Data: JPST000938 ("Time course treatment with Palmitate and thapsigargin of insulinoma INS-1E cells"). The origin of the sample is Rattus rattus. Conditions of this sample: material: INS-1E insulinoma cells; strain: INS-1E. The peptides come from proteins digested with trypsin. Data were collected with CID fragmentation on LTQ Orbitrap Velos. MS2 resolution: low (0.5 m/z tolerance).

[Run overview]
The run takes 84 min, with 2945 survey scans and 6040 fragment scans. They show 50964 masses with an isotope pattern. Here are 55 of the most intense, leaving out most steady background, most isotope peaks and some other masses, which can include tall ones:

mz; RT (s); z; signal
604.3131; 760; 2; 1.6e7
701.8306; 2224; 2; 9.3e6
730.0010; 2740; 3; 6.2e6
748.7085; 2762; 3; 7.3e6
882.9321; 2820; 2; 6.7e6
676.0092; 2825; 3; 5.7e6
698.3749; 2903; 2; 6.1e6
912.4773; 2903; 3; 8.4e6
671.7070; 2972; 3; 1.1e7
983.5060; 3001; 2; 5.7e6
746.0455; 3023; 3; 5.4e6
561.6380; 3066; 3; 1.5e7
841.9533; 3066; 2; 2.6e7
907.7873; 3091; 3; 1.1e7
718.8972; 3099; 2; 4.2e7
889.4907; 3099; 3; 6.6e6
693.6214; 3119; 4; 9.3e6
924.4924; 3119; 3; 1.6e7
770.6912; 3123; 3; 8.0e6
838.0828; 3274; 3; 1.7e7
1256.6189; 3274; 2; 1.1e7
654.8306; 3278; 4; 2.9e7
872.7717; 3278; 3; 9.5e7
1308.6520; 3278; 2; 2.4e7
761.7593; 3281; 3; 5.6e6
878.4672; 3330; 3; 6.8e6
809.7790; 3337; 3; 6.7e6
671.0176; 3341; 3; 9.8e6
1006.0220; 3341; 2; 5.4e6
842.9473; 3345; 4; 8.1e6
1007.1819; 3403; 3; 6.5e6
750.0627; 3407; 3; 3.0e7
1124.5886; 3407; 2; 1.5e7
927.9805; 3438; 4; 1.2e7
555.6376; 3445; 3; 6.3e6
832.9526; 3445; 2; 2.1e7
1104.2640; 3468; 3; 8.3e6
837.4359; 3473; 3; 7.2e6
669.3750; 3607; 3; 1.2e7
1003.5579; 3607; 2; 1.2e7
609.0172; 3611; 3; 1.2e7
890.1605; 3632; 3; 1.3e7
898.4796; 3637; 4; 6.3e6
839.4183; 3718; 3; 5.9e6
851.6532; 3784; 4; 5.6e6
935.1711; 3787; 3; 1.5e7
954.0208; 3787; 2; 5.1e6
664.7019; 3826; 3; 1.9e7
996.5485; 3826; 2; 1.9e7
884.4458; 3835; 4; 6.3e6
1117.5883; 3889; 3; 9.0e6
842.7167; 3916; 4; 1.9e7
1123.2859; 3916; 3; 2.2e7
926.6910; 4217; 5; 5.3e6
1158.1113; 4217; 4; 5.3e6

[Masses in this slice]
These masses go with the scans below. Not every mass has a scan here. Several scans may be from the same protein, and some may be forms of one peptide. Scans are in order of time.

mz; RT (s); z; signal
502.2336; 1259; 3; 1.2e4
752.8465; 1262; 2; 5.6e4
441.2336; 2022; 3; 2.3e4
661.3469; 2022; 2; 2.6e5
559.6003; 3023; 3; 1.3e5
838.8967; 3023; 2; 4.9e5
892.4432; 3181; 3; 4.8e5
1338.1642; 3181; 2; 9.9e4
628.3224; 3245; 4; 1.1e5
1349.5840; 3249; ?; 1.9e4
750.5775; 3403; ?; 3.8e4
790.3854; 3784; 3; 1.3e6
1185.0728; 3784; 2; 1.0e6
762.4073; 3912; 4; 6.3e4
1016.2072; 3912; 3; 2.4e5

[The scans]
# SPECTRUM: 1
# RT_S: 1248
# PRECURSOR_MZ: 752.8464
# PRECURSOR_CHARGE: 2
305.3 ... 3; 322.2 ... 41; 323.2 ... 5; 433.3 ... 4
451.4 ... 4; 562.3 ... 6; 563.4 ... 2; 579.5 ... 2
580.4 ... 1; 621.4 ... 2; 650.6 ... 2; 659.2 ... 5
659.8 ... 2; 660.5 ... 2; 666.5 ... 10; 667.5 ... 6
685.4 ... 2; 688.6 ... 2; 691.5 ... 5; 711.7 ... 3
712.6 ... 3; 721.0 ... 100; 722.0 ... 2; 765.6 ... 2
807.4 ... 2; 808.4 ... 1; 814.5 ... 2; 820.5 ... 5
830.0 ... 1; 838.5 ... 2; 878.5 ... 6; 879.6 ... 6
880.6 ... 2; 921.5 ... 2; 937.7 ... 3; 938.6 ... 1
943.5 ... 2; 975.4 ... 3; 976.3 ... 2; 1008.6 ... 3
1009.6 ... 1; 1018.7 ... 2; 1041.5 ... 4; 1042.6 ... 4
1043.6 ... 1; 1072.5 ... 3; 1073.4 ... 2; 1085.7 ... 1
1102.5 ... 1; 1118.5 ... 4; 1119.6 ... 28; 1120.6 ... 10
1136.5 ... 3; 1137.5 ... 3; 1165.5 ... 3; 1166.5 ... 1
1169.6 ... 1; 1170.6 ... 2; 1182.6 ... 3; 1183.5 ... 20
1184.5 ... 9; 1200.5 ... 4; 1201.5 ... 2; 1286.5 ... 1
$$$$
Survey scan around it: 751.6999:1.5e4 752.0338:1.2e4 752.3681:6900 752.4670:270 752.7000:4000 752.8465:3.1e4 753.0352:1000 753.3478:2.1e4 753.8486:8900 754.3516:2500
Leading candidate: (+304.21)-QEEETM(+15.99)DFR (0.99)
From: RAC-alpha serine/threonine-protein kinase (Akt1, P47196, Rattus norvegicus)
Explained peaks: y2+ 322.2; y5+ 685.4; y6+ 814.5; y7+ 943.5; y8+ 1072.5; b1+ 433.3; b2+ 562.3; b3+ 691.5; b4+ 820.5; b5+ 921.5; b7+ 1183.5; y2-NH3+ 305.3; b7-H2O+ 1165.5; b2+ 13C 563.4; y8+ 13C 1073.4; b7+ 13C 1184.5

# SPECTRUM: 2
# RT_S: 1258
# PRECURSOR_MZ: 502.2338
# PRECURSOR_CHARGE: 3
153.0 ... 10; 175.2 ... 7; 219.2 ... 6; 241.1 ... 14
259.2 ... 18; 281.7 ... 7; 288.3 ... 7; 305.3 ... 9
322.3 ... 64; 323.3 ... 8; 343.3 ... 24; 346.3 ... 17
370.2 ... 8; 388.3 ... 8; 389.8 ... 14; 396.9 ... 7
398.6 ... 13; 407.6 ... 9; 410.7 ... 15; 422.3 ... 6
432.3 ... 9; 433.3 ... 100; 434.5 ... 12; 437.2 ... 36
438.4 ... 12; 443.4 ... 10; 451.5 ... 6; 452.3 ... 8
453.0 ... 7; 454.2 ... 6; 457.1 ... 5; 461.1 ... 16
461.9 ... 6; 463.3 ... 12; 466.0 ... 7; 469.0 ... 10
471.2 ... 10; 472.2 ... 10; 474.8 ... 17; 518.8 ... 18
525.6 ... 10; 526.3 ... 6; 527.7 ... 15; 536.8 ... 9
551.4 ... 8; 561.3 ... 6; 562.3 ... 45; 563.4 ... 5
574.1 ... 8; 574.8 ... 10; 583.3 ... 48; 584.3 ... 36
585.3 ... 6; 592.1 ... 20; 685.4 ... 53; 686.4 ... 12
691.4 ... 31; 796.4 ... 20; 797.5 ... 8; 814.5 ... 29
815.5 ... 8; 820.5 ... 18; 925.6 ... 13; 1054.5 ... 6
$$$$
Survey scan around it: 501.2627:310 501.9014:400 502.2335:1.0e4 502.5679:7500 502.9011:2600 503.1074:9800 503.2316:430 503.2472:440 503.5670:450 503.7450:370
Same neutral mass as scan 1, in a different charge state and at about the same time. Recurring here: that scan's b1+, b2+, b3+, b4+, y2+, y5+ and y6+.
Leading candidate: (+304.21)-QEEETM(+15.99)DFR (0.99)
From: RAC-alpha serine/threonine-protein kinase (Akt1, P47196, Rattus norvegicus)
Explained peaks: y1+ 175.2; y2+ 322.3; y3+ 437.2; y3++ 219.2; y5+ 685.4; y5++ 343.3; y6+ 814.5; y6++ 407.6; y8++ 536.8; b1+ 433.3; b2+ 562.3; b2++ 281.7; b3+ 691.4; b3++ 346.3; b4+ 820.5; b4++ 410.7; y2-NH3+ 305.3; y7-H2O++ 463.3; y8-H2O+ 1054.5; b5-H2O++ 452.3; b7-H2O++ 583.3; b1+ 13C 434.5; y3+ 13C 438.4; b2+ 13C 563.4; y5+ 13C 686.4; y6+ 13C 815.5

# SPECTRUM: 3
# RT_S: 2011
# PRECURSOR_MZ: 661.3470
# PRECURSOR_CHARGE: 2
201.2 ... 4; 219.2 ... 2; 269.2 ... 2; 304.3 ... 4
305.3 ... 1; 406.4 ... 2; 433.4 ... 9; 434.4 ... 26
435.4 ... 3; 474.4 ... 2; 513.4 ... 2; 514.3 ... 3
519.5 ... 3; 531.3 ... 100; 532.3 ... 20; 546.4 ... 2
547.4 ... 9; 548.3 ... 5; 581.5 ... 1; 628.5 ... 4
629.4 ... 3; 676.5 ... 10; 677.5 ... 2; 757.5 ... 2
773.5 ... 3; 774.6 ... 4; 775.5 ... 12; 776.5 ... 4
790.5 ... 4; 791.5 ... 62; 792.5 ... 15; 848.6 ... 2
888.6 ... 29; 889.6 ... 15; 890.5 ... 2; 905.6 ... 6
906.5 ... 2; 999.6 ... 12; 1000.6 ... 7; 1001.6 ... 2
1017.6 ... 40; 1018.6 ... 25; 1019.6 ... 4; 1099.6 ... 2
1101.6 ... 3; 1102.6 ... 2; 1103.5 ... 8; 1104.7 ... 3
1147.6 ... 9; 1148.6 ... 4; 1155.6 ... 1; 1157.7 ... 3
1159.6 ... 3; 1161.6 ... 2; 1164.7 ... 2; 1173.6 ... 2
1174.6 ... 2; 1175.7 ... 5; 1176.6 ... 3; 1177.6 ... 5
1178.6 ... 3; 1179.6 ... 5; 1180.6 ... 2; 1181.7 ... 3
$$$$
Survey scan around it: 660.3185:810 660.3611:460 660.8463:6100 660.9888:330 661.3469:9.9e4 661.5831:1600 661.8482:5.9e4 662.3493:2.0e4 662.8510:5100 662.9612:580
Leading candidate: (+304.21)-ELEDGGLER (0.99)
From: Epoxide hydrolase 1 (Ephx1, P07687, Rattus norvegicus)
Explained peaks: y2+ 304.3; y5+ 531.3; y7+ 775.5; y8+ 888.6; b1+ 434.4; b2+ 547.4; b3+ 676.5; b4+ 791.5; b6+ 905.6; b8+ 1147.6; y5-H2O+ 513.4; y5-NH3+ 514.3; y6-H2O+ 628.5; y7-H2O+ 757.5; b4-H2O+ 773.5; a2+ 519.5; b1+ 13C 435.4; y5+ 13C 532.3; b2+ 13C 548.3; b3+ 13C 677.5; y7+ 13C 776.5; b4+ 13C 792.5; y8+ 13C 889.6; b6+ 13C 906.5; b8+ 13C 1148.6

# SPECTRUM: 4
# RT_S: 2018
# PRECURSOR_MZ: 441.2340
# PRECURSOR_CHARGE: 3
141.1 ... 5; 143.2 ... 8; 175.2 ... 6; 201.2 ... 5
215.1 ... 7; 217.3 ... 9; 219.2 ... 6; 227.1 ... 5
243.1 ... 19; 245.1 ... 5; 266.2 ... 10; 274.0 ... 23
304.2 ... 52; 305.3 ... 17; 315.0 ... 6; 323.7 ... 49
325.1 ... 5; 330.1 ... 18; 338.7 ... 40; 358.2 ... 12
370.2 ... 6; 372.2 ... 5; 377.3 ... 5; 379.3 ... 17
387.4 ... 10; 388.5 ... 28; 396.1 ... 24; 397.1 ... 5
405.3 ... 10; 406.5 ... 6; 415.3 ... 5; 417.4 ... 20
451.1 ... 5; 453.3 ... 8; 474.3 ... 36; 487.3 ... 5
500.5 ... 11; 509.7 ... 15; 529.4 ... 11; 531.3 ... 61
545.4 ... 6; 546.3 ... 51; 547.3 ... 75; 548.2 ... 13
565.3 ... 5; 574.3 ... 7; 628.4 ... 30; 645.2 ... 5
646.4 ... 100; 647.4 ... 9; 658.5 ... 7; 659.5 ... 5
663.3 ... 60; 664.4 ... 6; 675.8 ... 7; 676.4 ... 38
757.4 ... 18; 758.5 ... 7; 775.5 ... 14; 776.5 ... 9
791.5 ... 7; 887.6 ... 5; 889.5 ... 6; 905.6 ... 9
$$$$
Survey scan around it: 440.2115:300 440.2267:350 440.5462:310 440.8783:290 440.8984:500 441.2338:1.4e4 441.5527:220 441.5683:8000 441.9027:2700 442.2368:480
Same neutral mass as scan 3, in a different charge state and at about the same time. The peaks in common include that scan's b2+, b3+, b4+, b6+, y2+, y5+ and y7+.
Leading candidate: (+304.21)-ELEDGGLER (0.99)
From: Epoxide hydrolase 1 (Ephx1, P07687, Rattus norvegicus)
Explained peaks: y1+ 175.2; y2+ 304.2; y3+ 417.4; y4+ 474.3; y5+ 531.3; y5++ 266.2; y6+ 646.4; y6++ 323.7; y7+ 775.5; y7++ 388.5; b2+ 547.3; b3+ 676.4; b3++ 338.7; b4+ 791.5; b4++ 396.1; b6+ 905.6; b6++ 453.3; b7++ 509.7; b8++ 574.3; y7-H2O+ 757.4; y7-H2O++ 379.3; b2-H2O+ 529.4; b4-H2O++ 387.4; b8-H2O++ 565.3; b2+ 13C 548.2; y6+ 13C 647.4; y7-H2O+ 13C 758.5; y7+ 13C 776.5

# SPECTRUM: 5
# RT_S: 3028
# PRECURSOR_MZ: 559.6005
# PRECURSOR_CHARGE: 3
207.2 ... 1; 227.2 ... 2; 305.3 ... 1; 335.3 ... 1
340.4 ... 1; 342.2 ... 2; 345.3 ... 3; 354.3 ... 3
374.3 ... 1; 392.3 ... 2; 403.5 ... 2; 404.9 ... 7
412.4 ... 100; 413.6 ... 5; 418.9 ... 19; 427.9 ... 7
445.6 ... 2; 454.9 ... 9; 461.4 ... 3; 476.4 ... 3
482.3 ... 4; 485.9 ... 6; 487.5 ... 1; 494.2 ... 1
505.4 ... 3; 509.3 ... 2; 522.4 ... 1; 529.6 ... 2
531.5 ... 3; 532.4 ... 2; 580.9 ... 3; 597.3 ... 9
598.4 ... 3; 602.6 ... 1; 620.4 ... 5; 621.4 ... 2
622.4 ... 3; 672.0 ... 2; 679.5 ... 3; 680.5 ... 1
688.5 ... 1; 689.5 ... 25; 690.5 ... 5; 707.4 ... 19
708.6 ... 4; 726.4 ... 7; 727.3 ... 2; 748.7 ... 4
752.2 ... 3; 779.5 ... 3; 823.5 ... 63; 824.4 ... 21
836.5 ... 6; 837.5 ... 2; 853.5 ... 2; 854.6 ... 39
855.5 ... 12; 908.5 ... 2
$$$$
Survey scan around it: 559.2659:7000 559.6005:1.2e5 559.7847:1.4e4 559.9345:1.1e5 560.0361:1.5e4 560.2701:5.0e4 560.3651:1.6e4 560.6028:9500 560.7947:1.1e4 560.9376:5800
Leading candidate: (+304.21)-SLDSFPEDFC(+57.02)R (0.99)
From: N-terminal kinase-like protein (Scyl1, Q5M9F8, Rattus norvegicus)
Explained peaks: y3+ 482.3; y4+ 597.3; y5+ 726.4; y6+ 823.5; y6++ 412.4; y7++ 485.9; b1+ 392.3; b2+ 505.4; b3+ 620.4; b4+ 707.4; b5+ 854.6; b5++ 427.9; b6++ 476.4; b4-H2O+ 689.5; b5-H2O+ 836.5; b5-H2O++ 418.9; b3+ 13C 621.4; b4-H2O+ 13C 690.5; b4+ 13C 708.6; y5+ 13C 727.3; y6+ 13C 824.4; b5-H2O+ 13C 837.5; b5+ 13C 855.5

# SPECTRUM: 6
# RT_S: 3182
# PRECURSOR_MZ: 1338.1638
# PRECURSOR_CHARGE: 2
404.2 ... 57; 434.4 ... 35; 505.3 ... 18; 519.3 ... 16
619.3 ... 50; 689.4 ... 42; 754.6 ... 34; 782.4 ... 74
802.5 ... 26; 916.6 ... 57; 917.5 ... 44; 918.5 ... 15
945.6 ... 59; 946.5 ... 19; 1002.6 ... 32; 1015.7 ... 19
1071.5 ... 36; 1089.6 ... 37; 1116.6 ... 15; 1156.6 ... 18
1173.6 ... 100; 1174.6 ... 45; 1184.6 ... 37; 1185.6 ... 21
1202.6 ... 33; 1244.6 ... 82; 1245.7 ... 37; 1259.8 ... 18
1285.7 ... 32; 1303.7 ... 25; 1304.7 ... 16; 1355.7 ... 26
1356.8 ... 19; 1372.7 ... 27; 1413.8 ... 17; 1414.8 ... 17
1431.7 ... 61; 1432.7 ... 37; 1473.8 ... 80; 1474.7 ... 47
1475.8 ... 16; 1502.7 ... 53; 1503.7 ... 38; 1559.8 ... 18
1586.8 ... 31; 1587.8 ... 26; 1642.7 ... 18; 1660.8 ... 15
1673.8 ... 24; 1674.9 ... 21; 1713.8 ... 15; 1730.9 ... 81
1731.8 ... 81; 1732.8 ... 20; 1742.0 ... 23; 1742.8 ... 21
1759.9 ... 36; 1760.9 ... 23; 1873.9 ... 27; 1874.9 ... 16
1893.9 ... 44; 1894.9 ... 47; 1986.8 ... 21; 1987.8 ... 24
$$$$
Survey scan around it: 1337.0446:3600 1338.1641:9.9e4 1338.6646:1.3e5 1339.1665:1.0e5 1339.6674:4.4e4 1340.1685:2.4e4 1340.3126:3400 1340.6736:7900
Leading candidate: (+304.21)-EANYYGSLTQAGTVNLGLDGDGR (0.99)
From: Inositol-3-phosphate synthase 1 (Isyna1, Q6AYK3, Rattus norvegicus)
Explained peaks: y4+ 404.2; y5+ 519.3; y7+ 689.4; y8+ 802.5; y9+ 916.6; y10+ 1015.7; y11+ 1116.6; y12+ 1173.6; y13+ 1244.6; y14+ 1372.7; y15+ 1473.8; y16+ 1586.8; y17+ 1673.8; y18+ 1730.9; y19+ 1893.9; b1+ 434.4; b2+ 505.3; b3+ 619.3; b4+ 782.4; b5+ 945.6; b6+ 1002.6; b7+ 1089.6; b8+ 1202.6; b9+ 1303.7; b10+ 1431.7; b11+ 1502.7; b12+ 1559.8; b13+ 1660.8; b14+ 1759.9; b15+ 1873.9; y12-NH3+ 1156.6; y14-NH3+ 1355.7; y18-NH3+ 1713.8; b7-H2O+ 1071.5; b8-H2O+ 1184.6; b9-H2O+ 1285.7; b10-H2O+ 1413.8; b13-H2O+ 1642.7; b14-H2O+ 1742.0; b5+ 13C 946.5; y12+ 13C 1174.6; y13+ 13C 1245.7; b9+ 13C 1304.7; y14-NH3+ 13C 1356.8; b10+ 13C 1432.7; y15+ 13C 1474.7; b11+ 13C 1503.7; y16+ 13C 1587.8; y17+ 13C 1674.9; y18+ 13C 1731.8; b14-H2O+ 13C 1742.8; b14+ 13C 1760.9; b15+ 13C 1874.9; y19+ 13C 1894.9

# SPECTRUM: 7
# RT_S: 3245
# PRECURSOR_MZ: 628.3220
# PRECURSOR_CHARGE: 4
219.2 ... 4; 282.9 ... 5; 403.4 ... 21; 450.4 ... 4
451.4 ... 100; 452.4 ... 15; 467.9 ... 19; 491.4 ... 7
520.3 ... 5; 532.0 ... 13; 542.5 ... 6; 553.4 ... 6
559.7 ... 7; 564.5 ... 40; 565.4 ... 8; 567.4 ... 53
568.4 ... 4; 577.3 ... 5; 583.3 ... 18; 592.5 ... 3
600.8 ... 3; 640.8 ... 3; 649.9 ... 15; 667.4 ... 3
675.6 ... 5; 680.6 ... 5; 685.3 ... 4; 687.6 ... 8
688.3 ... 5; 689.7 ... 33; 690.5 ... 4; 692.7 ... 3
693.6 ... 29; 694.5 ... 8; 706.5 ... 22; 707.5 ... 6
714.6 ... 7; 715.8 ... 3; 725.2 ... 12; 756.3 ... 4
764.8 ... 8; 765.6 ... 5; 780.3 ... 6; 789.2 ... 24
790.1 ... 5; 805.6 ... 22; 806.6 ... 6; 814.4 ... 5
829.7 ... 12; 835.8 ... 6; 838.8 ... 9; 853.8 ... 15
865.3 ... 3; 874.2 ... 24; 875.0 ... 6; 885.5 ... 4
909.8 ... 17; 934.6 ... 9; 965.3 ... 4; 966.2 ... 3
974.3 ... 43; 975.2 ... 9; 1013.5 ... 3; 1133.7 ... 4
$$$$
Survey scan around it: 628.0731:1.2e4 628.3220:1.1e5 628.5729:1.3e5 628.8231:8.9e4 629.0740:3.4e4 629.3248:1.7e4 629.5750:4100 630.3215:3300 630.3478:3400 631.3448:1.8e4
Leading candidate: (+304.21)-N(+0.98)ATNVEQSFMTM(+15.99)AAEIK(+304.21) (0.65); (+304.21)-NATN(+0.98)VEQSFMTM(+15.99)AAEIK(+304.21) (0.20); (+304.21)-N(+0.98)ATNVEQSFM(+15.99)TMAAEIK(+304.21) (0.10)
The doubt is over which residue is modified.
From: Ras-related protein Rab-1A (Rab1A, Q6NYB7, Rattus norvegicus)
Explained peaks, assuming the first: y1+ 451.4; y2++ 282.9; y3+ 693.6; y5+ 835.8; y7++ 542.5; y10++ 725.2; y11++ 789.2; y12++ 853.8; b2+ 491.4; b3+ 592.5; b4+ 706.5; b5+ 805.6; b5++ 403.4; b6+ 934.6; b6++ 467.9; b7++ 532.0; b10++ 714.6; b12++ 838.8; b13++ 874.2; b14++ 909.8; b15++ 974.3; y3-H2O+ 675.6; b12-H2O++ 829.7; y2+ or a3+ 564.5; b11++ or y4+ 764.8; y1+ 13C 452.4; y3+ 13C 694.5; b4+ 13C 707.5; b5+ 13C 806.6

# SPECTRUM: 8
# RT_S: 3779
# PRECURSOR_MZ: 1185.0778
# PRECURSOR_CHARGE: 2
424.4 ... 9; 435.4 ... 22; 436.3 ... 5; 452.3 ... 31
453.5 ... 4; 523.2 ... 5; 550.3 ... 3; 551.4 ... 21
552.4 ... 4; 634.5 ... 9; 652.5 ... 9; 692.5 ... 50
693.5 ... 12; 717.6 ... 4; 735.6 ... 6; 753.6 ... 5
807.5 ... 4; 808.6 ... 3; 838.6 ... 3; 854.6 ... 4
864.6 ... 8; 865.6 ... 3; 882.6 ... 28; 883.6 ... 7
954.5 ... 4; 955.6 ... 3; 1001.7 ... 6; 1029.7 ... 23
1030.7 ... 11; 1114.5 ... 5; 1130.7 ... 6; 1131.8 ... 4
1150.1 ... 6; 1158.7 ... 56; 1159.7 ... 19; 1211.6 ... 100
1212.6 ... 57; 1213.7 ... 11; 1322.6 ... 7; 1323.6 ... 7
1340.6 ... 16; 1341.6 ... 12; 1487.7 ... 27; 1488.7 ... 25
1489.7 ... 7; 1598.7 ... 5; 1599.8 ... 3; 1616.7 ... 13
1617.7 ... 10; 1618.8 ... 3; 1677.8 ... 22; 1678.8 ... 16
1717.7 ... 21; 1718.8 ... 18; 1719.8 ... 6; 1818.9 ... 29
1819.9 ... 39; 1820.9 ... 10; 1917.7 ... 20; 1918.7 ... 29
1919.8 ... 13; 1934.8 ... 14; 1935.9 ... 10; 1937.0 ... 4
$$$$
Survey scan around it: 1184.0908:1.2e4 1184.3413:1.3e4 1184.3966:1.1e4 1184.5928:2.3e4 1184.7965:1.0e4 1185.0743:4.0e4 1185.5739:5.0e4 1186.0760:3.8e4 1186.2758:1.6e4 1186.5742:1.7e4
Leading candidate: (+304.21)-FVTTEFEPC(+57.02)FDAADFIR (0.99)
From: Glycine amidinotransferase, mitochondrial (Gatm, P50442, Rattus norvegicus)
Explained peaks: y3+ 435.4; y4+ 550.3; y6+ 692.5; y7+ 807.5; y8+ 954.5; y9+ 1114.5; y10+ 1211.6; y11+ 1340.6; y12+ 1487.7; y13+ 1616.7; y14+ 1717.7; y15+ 1818.9; y16+ 1917.7; b1+ 452.3; b2+ 551.4; b3+ 652.5; b4+ 753.6; b5+ 882.6; b6+ 1029.7; b7+ 1158.7; b11+ 1677.8; b13+ 1819.9; b14+ 1934.8; y11-H2O+ 1322.6; y11-NH3+ 1323.6; y13-H2O+ 1598.7; b3-H2O+ 634.5; b5-H2O+ 864.6; a1+ 424.4; a2+ 523.2; a5+ 854.6; a6+ 1001.7; a7+ 1130.7; y3+ 13C 436.3; b1+ 13C 453.5; b2+ 13C 552.4; y6+ 13C 693.5; y7+ 13C 808.6; b5-H2O+ 13C 865.6; b5+ 13C 883.6; y8+ 13C 955.6; b6+ 13C 1030.7; b7+ 13C 1159.7; y10+ 13C 1212.6; y11+ 13C 1341.6; y12+ 13C 1488.7; y13+ 13C 1617.7; b11+ 13C 1678.8; y14+ 13C 1718.8; b13+ 13C 1820.9; b14+ 13C 1935.9

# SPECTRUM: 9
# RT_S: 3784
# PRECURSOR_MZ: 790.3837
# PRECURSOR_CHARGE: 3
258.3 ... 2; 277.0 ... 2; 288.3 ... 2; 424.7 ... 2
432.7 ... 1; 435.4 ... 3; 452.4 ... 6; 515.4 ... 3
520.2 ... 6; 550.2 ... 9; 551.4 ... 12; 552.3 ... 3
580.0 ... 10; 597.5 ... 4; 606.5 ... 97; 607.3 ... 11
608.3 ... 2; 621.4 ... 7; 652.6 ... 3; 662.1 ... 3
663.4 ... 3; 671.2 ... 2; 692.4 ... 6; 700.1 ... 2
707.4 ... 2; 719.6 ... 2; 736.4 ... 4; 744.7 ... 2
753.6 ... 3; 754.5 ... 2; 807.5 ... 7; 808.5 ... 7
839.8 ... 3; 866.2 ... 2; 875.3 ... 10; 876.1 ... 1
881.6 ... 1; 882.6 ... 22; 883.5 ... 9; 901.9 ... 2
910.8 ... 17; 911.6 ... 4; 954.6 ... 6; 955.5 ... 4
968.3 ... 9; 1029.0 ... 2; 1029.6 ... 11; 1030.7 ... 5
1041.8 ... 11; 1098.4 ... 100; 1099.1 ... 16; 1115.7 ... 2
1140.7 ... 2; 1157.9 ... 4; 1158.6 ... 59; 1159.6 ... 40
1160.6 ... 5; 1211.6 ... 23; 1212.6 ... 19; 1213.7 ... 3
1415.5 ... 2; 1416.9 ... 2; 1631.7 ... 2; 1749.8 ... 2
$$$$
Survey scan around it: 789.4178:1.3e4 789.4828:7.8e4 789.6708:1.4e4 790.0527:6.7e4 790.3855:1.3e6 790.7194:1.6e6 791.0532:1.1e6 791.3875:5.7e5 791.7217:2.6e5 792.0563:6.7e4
Same neutral mass as scan 8, in a different charge state and at about the same time. Shared peaks include scan 8's b6+, b7+, y3+, y4+, y6+, y7+, y8+ and y10+.
Leading candidate: (+304.21)-FVTTEFEPC(+57.02)FDAADFIR (0.99)
From: Glycine amidinotransferase, mitochondrial (Gatm, P50442, Rattus norvegicus)
Explained peaks: y2+ 288.3; y3+ 435.4; y4+ 550.2; y5+ 621.4; y6+ 692.4; y7+ 807.5; y8+ 954.6; y10+ 1211.6; y10++ 606.5; b1+ 452.4; b2+ 551.4; b3+ 652.6; b4+ 753.6; b5+ 882.6; b6+ 1029.6; b6++ 515.4; b7+ 1158.6; b7++ 580.0; b12++ 875.3; b13++ 910.8; b14++ 968.3; b15++ 1041.8; b16++ 1098.4; y10-H2O++ 597.5; y11-H2O++ 662.1; b2+ 13C 552.3; b4+ 13C 754.5; b5+ 13C 883.5; y8+ 13C 955.5; b6+ 13C 1030.7; b7+ 13C 1159.6; y10+ 13C 1212.6

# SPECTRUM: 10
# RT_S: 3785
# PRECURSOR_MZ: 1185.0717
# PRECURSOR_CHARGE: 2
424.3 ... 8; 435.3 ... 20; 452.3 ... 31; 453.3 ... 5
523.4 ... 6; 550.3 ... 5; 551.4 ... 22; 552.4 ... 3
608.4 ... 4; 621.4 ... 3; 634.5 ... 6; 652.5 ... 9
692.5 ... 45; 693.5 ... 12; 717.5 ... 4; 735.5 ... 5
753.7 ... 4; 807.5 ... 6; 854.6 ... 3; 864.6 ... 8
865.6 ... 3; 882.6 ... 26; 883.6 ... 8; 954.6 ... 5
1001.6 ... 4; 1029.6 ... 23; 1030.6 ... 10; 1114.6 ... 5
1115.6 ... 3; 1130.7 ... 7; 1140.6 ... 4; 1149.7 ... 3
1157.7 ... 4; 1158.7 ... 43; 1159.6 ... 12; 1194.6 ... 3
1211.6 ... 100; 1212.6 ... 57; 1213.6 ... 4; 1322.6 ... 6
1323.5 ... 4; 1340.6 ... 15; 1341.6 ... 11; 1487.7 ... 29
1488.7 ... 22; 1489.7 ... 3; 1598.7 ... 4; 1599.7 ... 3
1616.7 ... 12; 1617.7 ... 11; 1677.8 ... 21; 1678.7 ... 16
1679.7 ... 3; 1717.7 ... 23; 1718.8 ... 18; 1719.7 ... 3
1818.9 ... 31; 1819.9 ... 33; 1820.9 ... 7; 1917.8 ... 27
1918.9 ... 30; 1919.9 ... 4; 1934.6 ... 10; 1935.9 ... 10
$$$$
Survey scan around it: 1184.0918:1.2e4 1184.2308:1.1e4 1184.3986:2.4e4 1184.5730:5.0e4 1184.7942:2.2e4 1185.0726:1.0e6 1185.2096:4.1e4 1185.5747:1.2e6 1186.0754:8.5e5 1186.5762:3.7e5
Same neutral mass as scan 9, at another charge and at about the same time. The peaks in common include that scan's b7+, y3+, y4+, y5+, y6+, y7+, y8+ and y10+.
Leading candidate: (+304.21)-FVTTEFEPC(+57.02)FDAADFIR (0.99)
From: Glycine amidinotransferase, mitochondrial (Gatm, P50442, Rattus norvegicus)
Explained peaks: y3+ 435.3; y4+ 550.3; y5+ 621.4; y6+ 692.5; y7+ 807.5; y8+ 954.6; y9+ 1114.6; y10+ 1211.6; y11+ 1340.6; y12+ 1487.7; y13+ 1616.7; y14+ 1717.7; y15+ 1818.9; y16+ 1917.8; b1+ 452.3; b2+ 551.4; b3+ 652.5; b4+ 753.7; b5+ 882.6; b6+ 1029.6; b7+ 1158.7; b11+ 1677.8; y10-NH3+ 1194.6; y11-H2O+ 1322.6; y13-H2O+ 1598.7; b3-H2O+ 634.5; b4-H2O+ 735.5; b5-H2O+ 864.6; b7-H2O+ 1140.6; a1+ 424.3; a2+ 523.4; a5+ 854.6; a6+ 1001.6; a7+ 1130.7; b1+ 13C 453.3; b2+ 13C 552.4; y6+ 13C 693.5; b5-H2O+ 13C 865.6; b5+ 13C 883.6; b6+ 13C 1030.6; y9+ 13C 1115.6; b7+ 13C 1159.6; y10+ 13C 1212.6; y11+ 13C 1341.6; y12+ 13C 1488.7; y13+ 13C 1617.7; b11+ 13C 1678.7; y14+ 13C 1718.8; y16+ 13C 1918.9

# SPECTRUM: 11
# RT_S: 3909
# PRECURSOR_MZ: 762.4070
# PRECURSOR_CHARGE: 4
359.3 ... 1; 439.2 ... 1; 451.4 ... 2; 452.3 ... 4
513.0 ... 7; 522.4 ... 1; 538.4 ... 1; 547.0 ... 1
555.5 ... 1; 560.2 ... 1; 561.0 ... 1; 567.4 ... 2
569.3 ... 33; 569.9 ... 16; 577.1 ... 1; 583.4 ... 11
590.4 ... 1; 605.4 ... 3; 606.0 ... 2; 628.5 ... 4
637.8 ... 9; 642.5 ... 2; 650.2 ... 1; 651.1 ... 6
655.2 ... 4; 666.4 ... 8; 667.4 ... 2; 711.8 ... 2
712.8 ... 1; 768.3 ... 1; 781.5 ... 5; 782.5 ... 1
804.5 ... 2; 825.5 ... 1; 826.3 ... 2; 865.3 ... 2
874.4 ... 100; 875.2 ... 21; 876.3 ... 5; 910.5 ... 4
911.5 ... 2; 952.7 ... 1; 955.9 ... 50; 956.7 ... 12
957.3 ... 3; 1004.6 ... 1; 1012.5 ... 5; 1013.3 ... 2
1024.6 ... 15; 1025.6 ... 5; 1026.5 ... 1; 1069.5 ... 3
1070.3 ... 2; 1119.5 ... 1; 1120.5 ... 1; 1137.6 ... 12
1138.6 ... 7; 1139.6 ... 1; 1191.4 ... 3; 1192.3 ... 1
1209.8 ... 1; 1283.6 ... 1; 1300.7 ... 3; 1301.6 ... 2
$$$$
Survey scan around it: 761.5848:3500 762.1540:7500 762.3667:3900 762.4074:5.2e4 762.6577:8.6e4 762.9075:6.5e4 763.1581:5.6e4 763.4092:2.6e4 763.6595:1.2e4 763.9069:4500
Leading candidate: (+304.21)-M(+15.99)DVDENLYPDLLVGSLSDHIVLLR (0.99)
From: Integrin alpha 3 variant B (Itga3, I4DUB5, Rattus norvegicus)
Explained peaks: y11++ 605.4; y12++ 655.2; y13++ 711.8; y16++ 874.4; y16+++ 583.4; y17++ 955.9; y17+++ 637.8; y21++ 1191.4; b1+ 452.3; b2+ 567.4; b3+ 666.4; b4+ 781.5; b6+ 1024.6; b7+ 1137.6; b7++ 569.3; b8+ 1300.7; b3+ 13C 667.4; b4+ 13C 782.5; b6+ 13C 1025.6; b7+ 13C 1138.6; b8+ 13C 1301.6

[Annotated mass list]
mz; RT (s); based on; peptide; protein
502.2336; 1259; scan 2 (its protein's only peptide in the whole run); (+304.21)-QEEETM(+15.99)DFR; Akt1 (rests on one peptide)
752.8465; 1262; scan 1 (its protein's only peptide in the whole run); (+304.21)-QEEETM(+15.99)DFR; Akt1 (rests on one peptide)
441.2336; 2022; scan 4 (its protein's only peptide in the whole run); (+304.21)-ELEDGGLER; Ephx1 (rests on one peptide)
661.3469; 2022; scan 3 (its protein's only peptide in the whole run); (+304.21)-ELEDGGLER; Ephx1 (rests on one peptide)
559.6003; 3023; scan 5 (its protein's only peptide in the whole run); (+304.21)-SLDSFPEDFC(+57.02)R; Scyl1 (rests on one peptide)
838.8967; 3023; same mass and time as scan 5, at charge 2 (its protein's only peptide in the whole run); (+304.21)-SLDSFPEDFC(+57.02)R; Scyl1 (rests on one peptide)
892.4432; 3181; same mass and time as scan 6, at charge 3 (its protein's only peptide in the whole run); (+304.21)-EANYYGSLTQAGTVNLGLDGDGR; Isyna1 (rests on one peptide)
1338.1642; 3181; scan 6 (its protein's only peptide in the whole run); (+304.21)-EANYYGSLTQAGTVNLGLDGDGR; Isyna1 (rests on one peptide)
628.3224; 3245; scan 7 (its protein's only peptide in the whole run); (+304.21)-N(+0.98)ATNVEQSFMTM(+15.99)AAEIK(+304.21) (site uncertain); Rab1A (rests on one peptide)
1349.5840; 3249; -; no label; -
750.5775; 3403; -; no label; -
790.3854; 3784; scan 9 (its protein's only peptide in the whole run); (+304.21)-FVTTEFEPC(+57.02)FDAADFIR; Gatm (rests on one peptide)
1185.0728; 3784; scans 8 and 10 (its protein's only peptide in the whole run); (+304.21)-FVTTEFEPC(+57.02)FDAADFIR; Gatm (rests on one peptide)
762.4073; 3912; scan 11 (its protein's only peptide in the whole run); (+304.21)-M(+15.99)DVDENLYPDLLVGSLSDHIVLLR; Itga3 (rests on one peptide)
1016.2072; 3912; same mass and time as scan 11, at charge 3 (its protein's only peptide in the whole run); (+304.21)-M(+15.99)DVDENLYPDLLVGSLSDHIVLLR; Itga3 (rests on one peptide)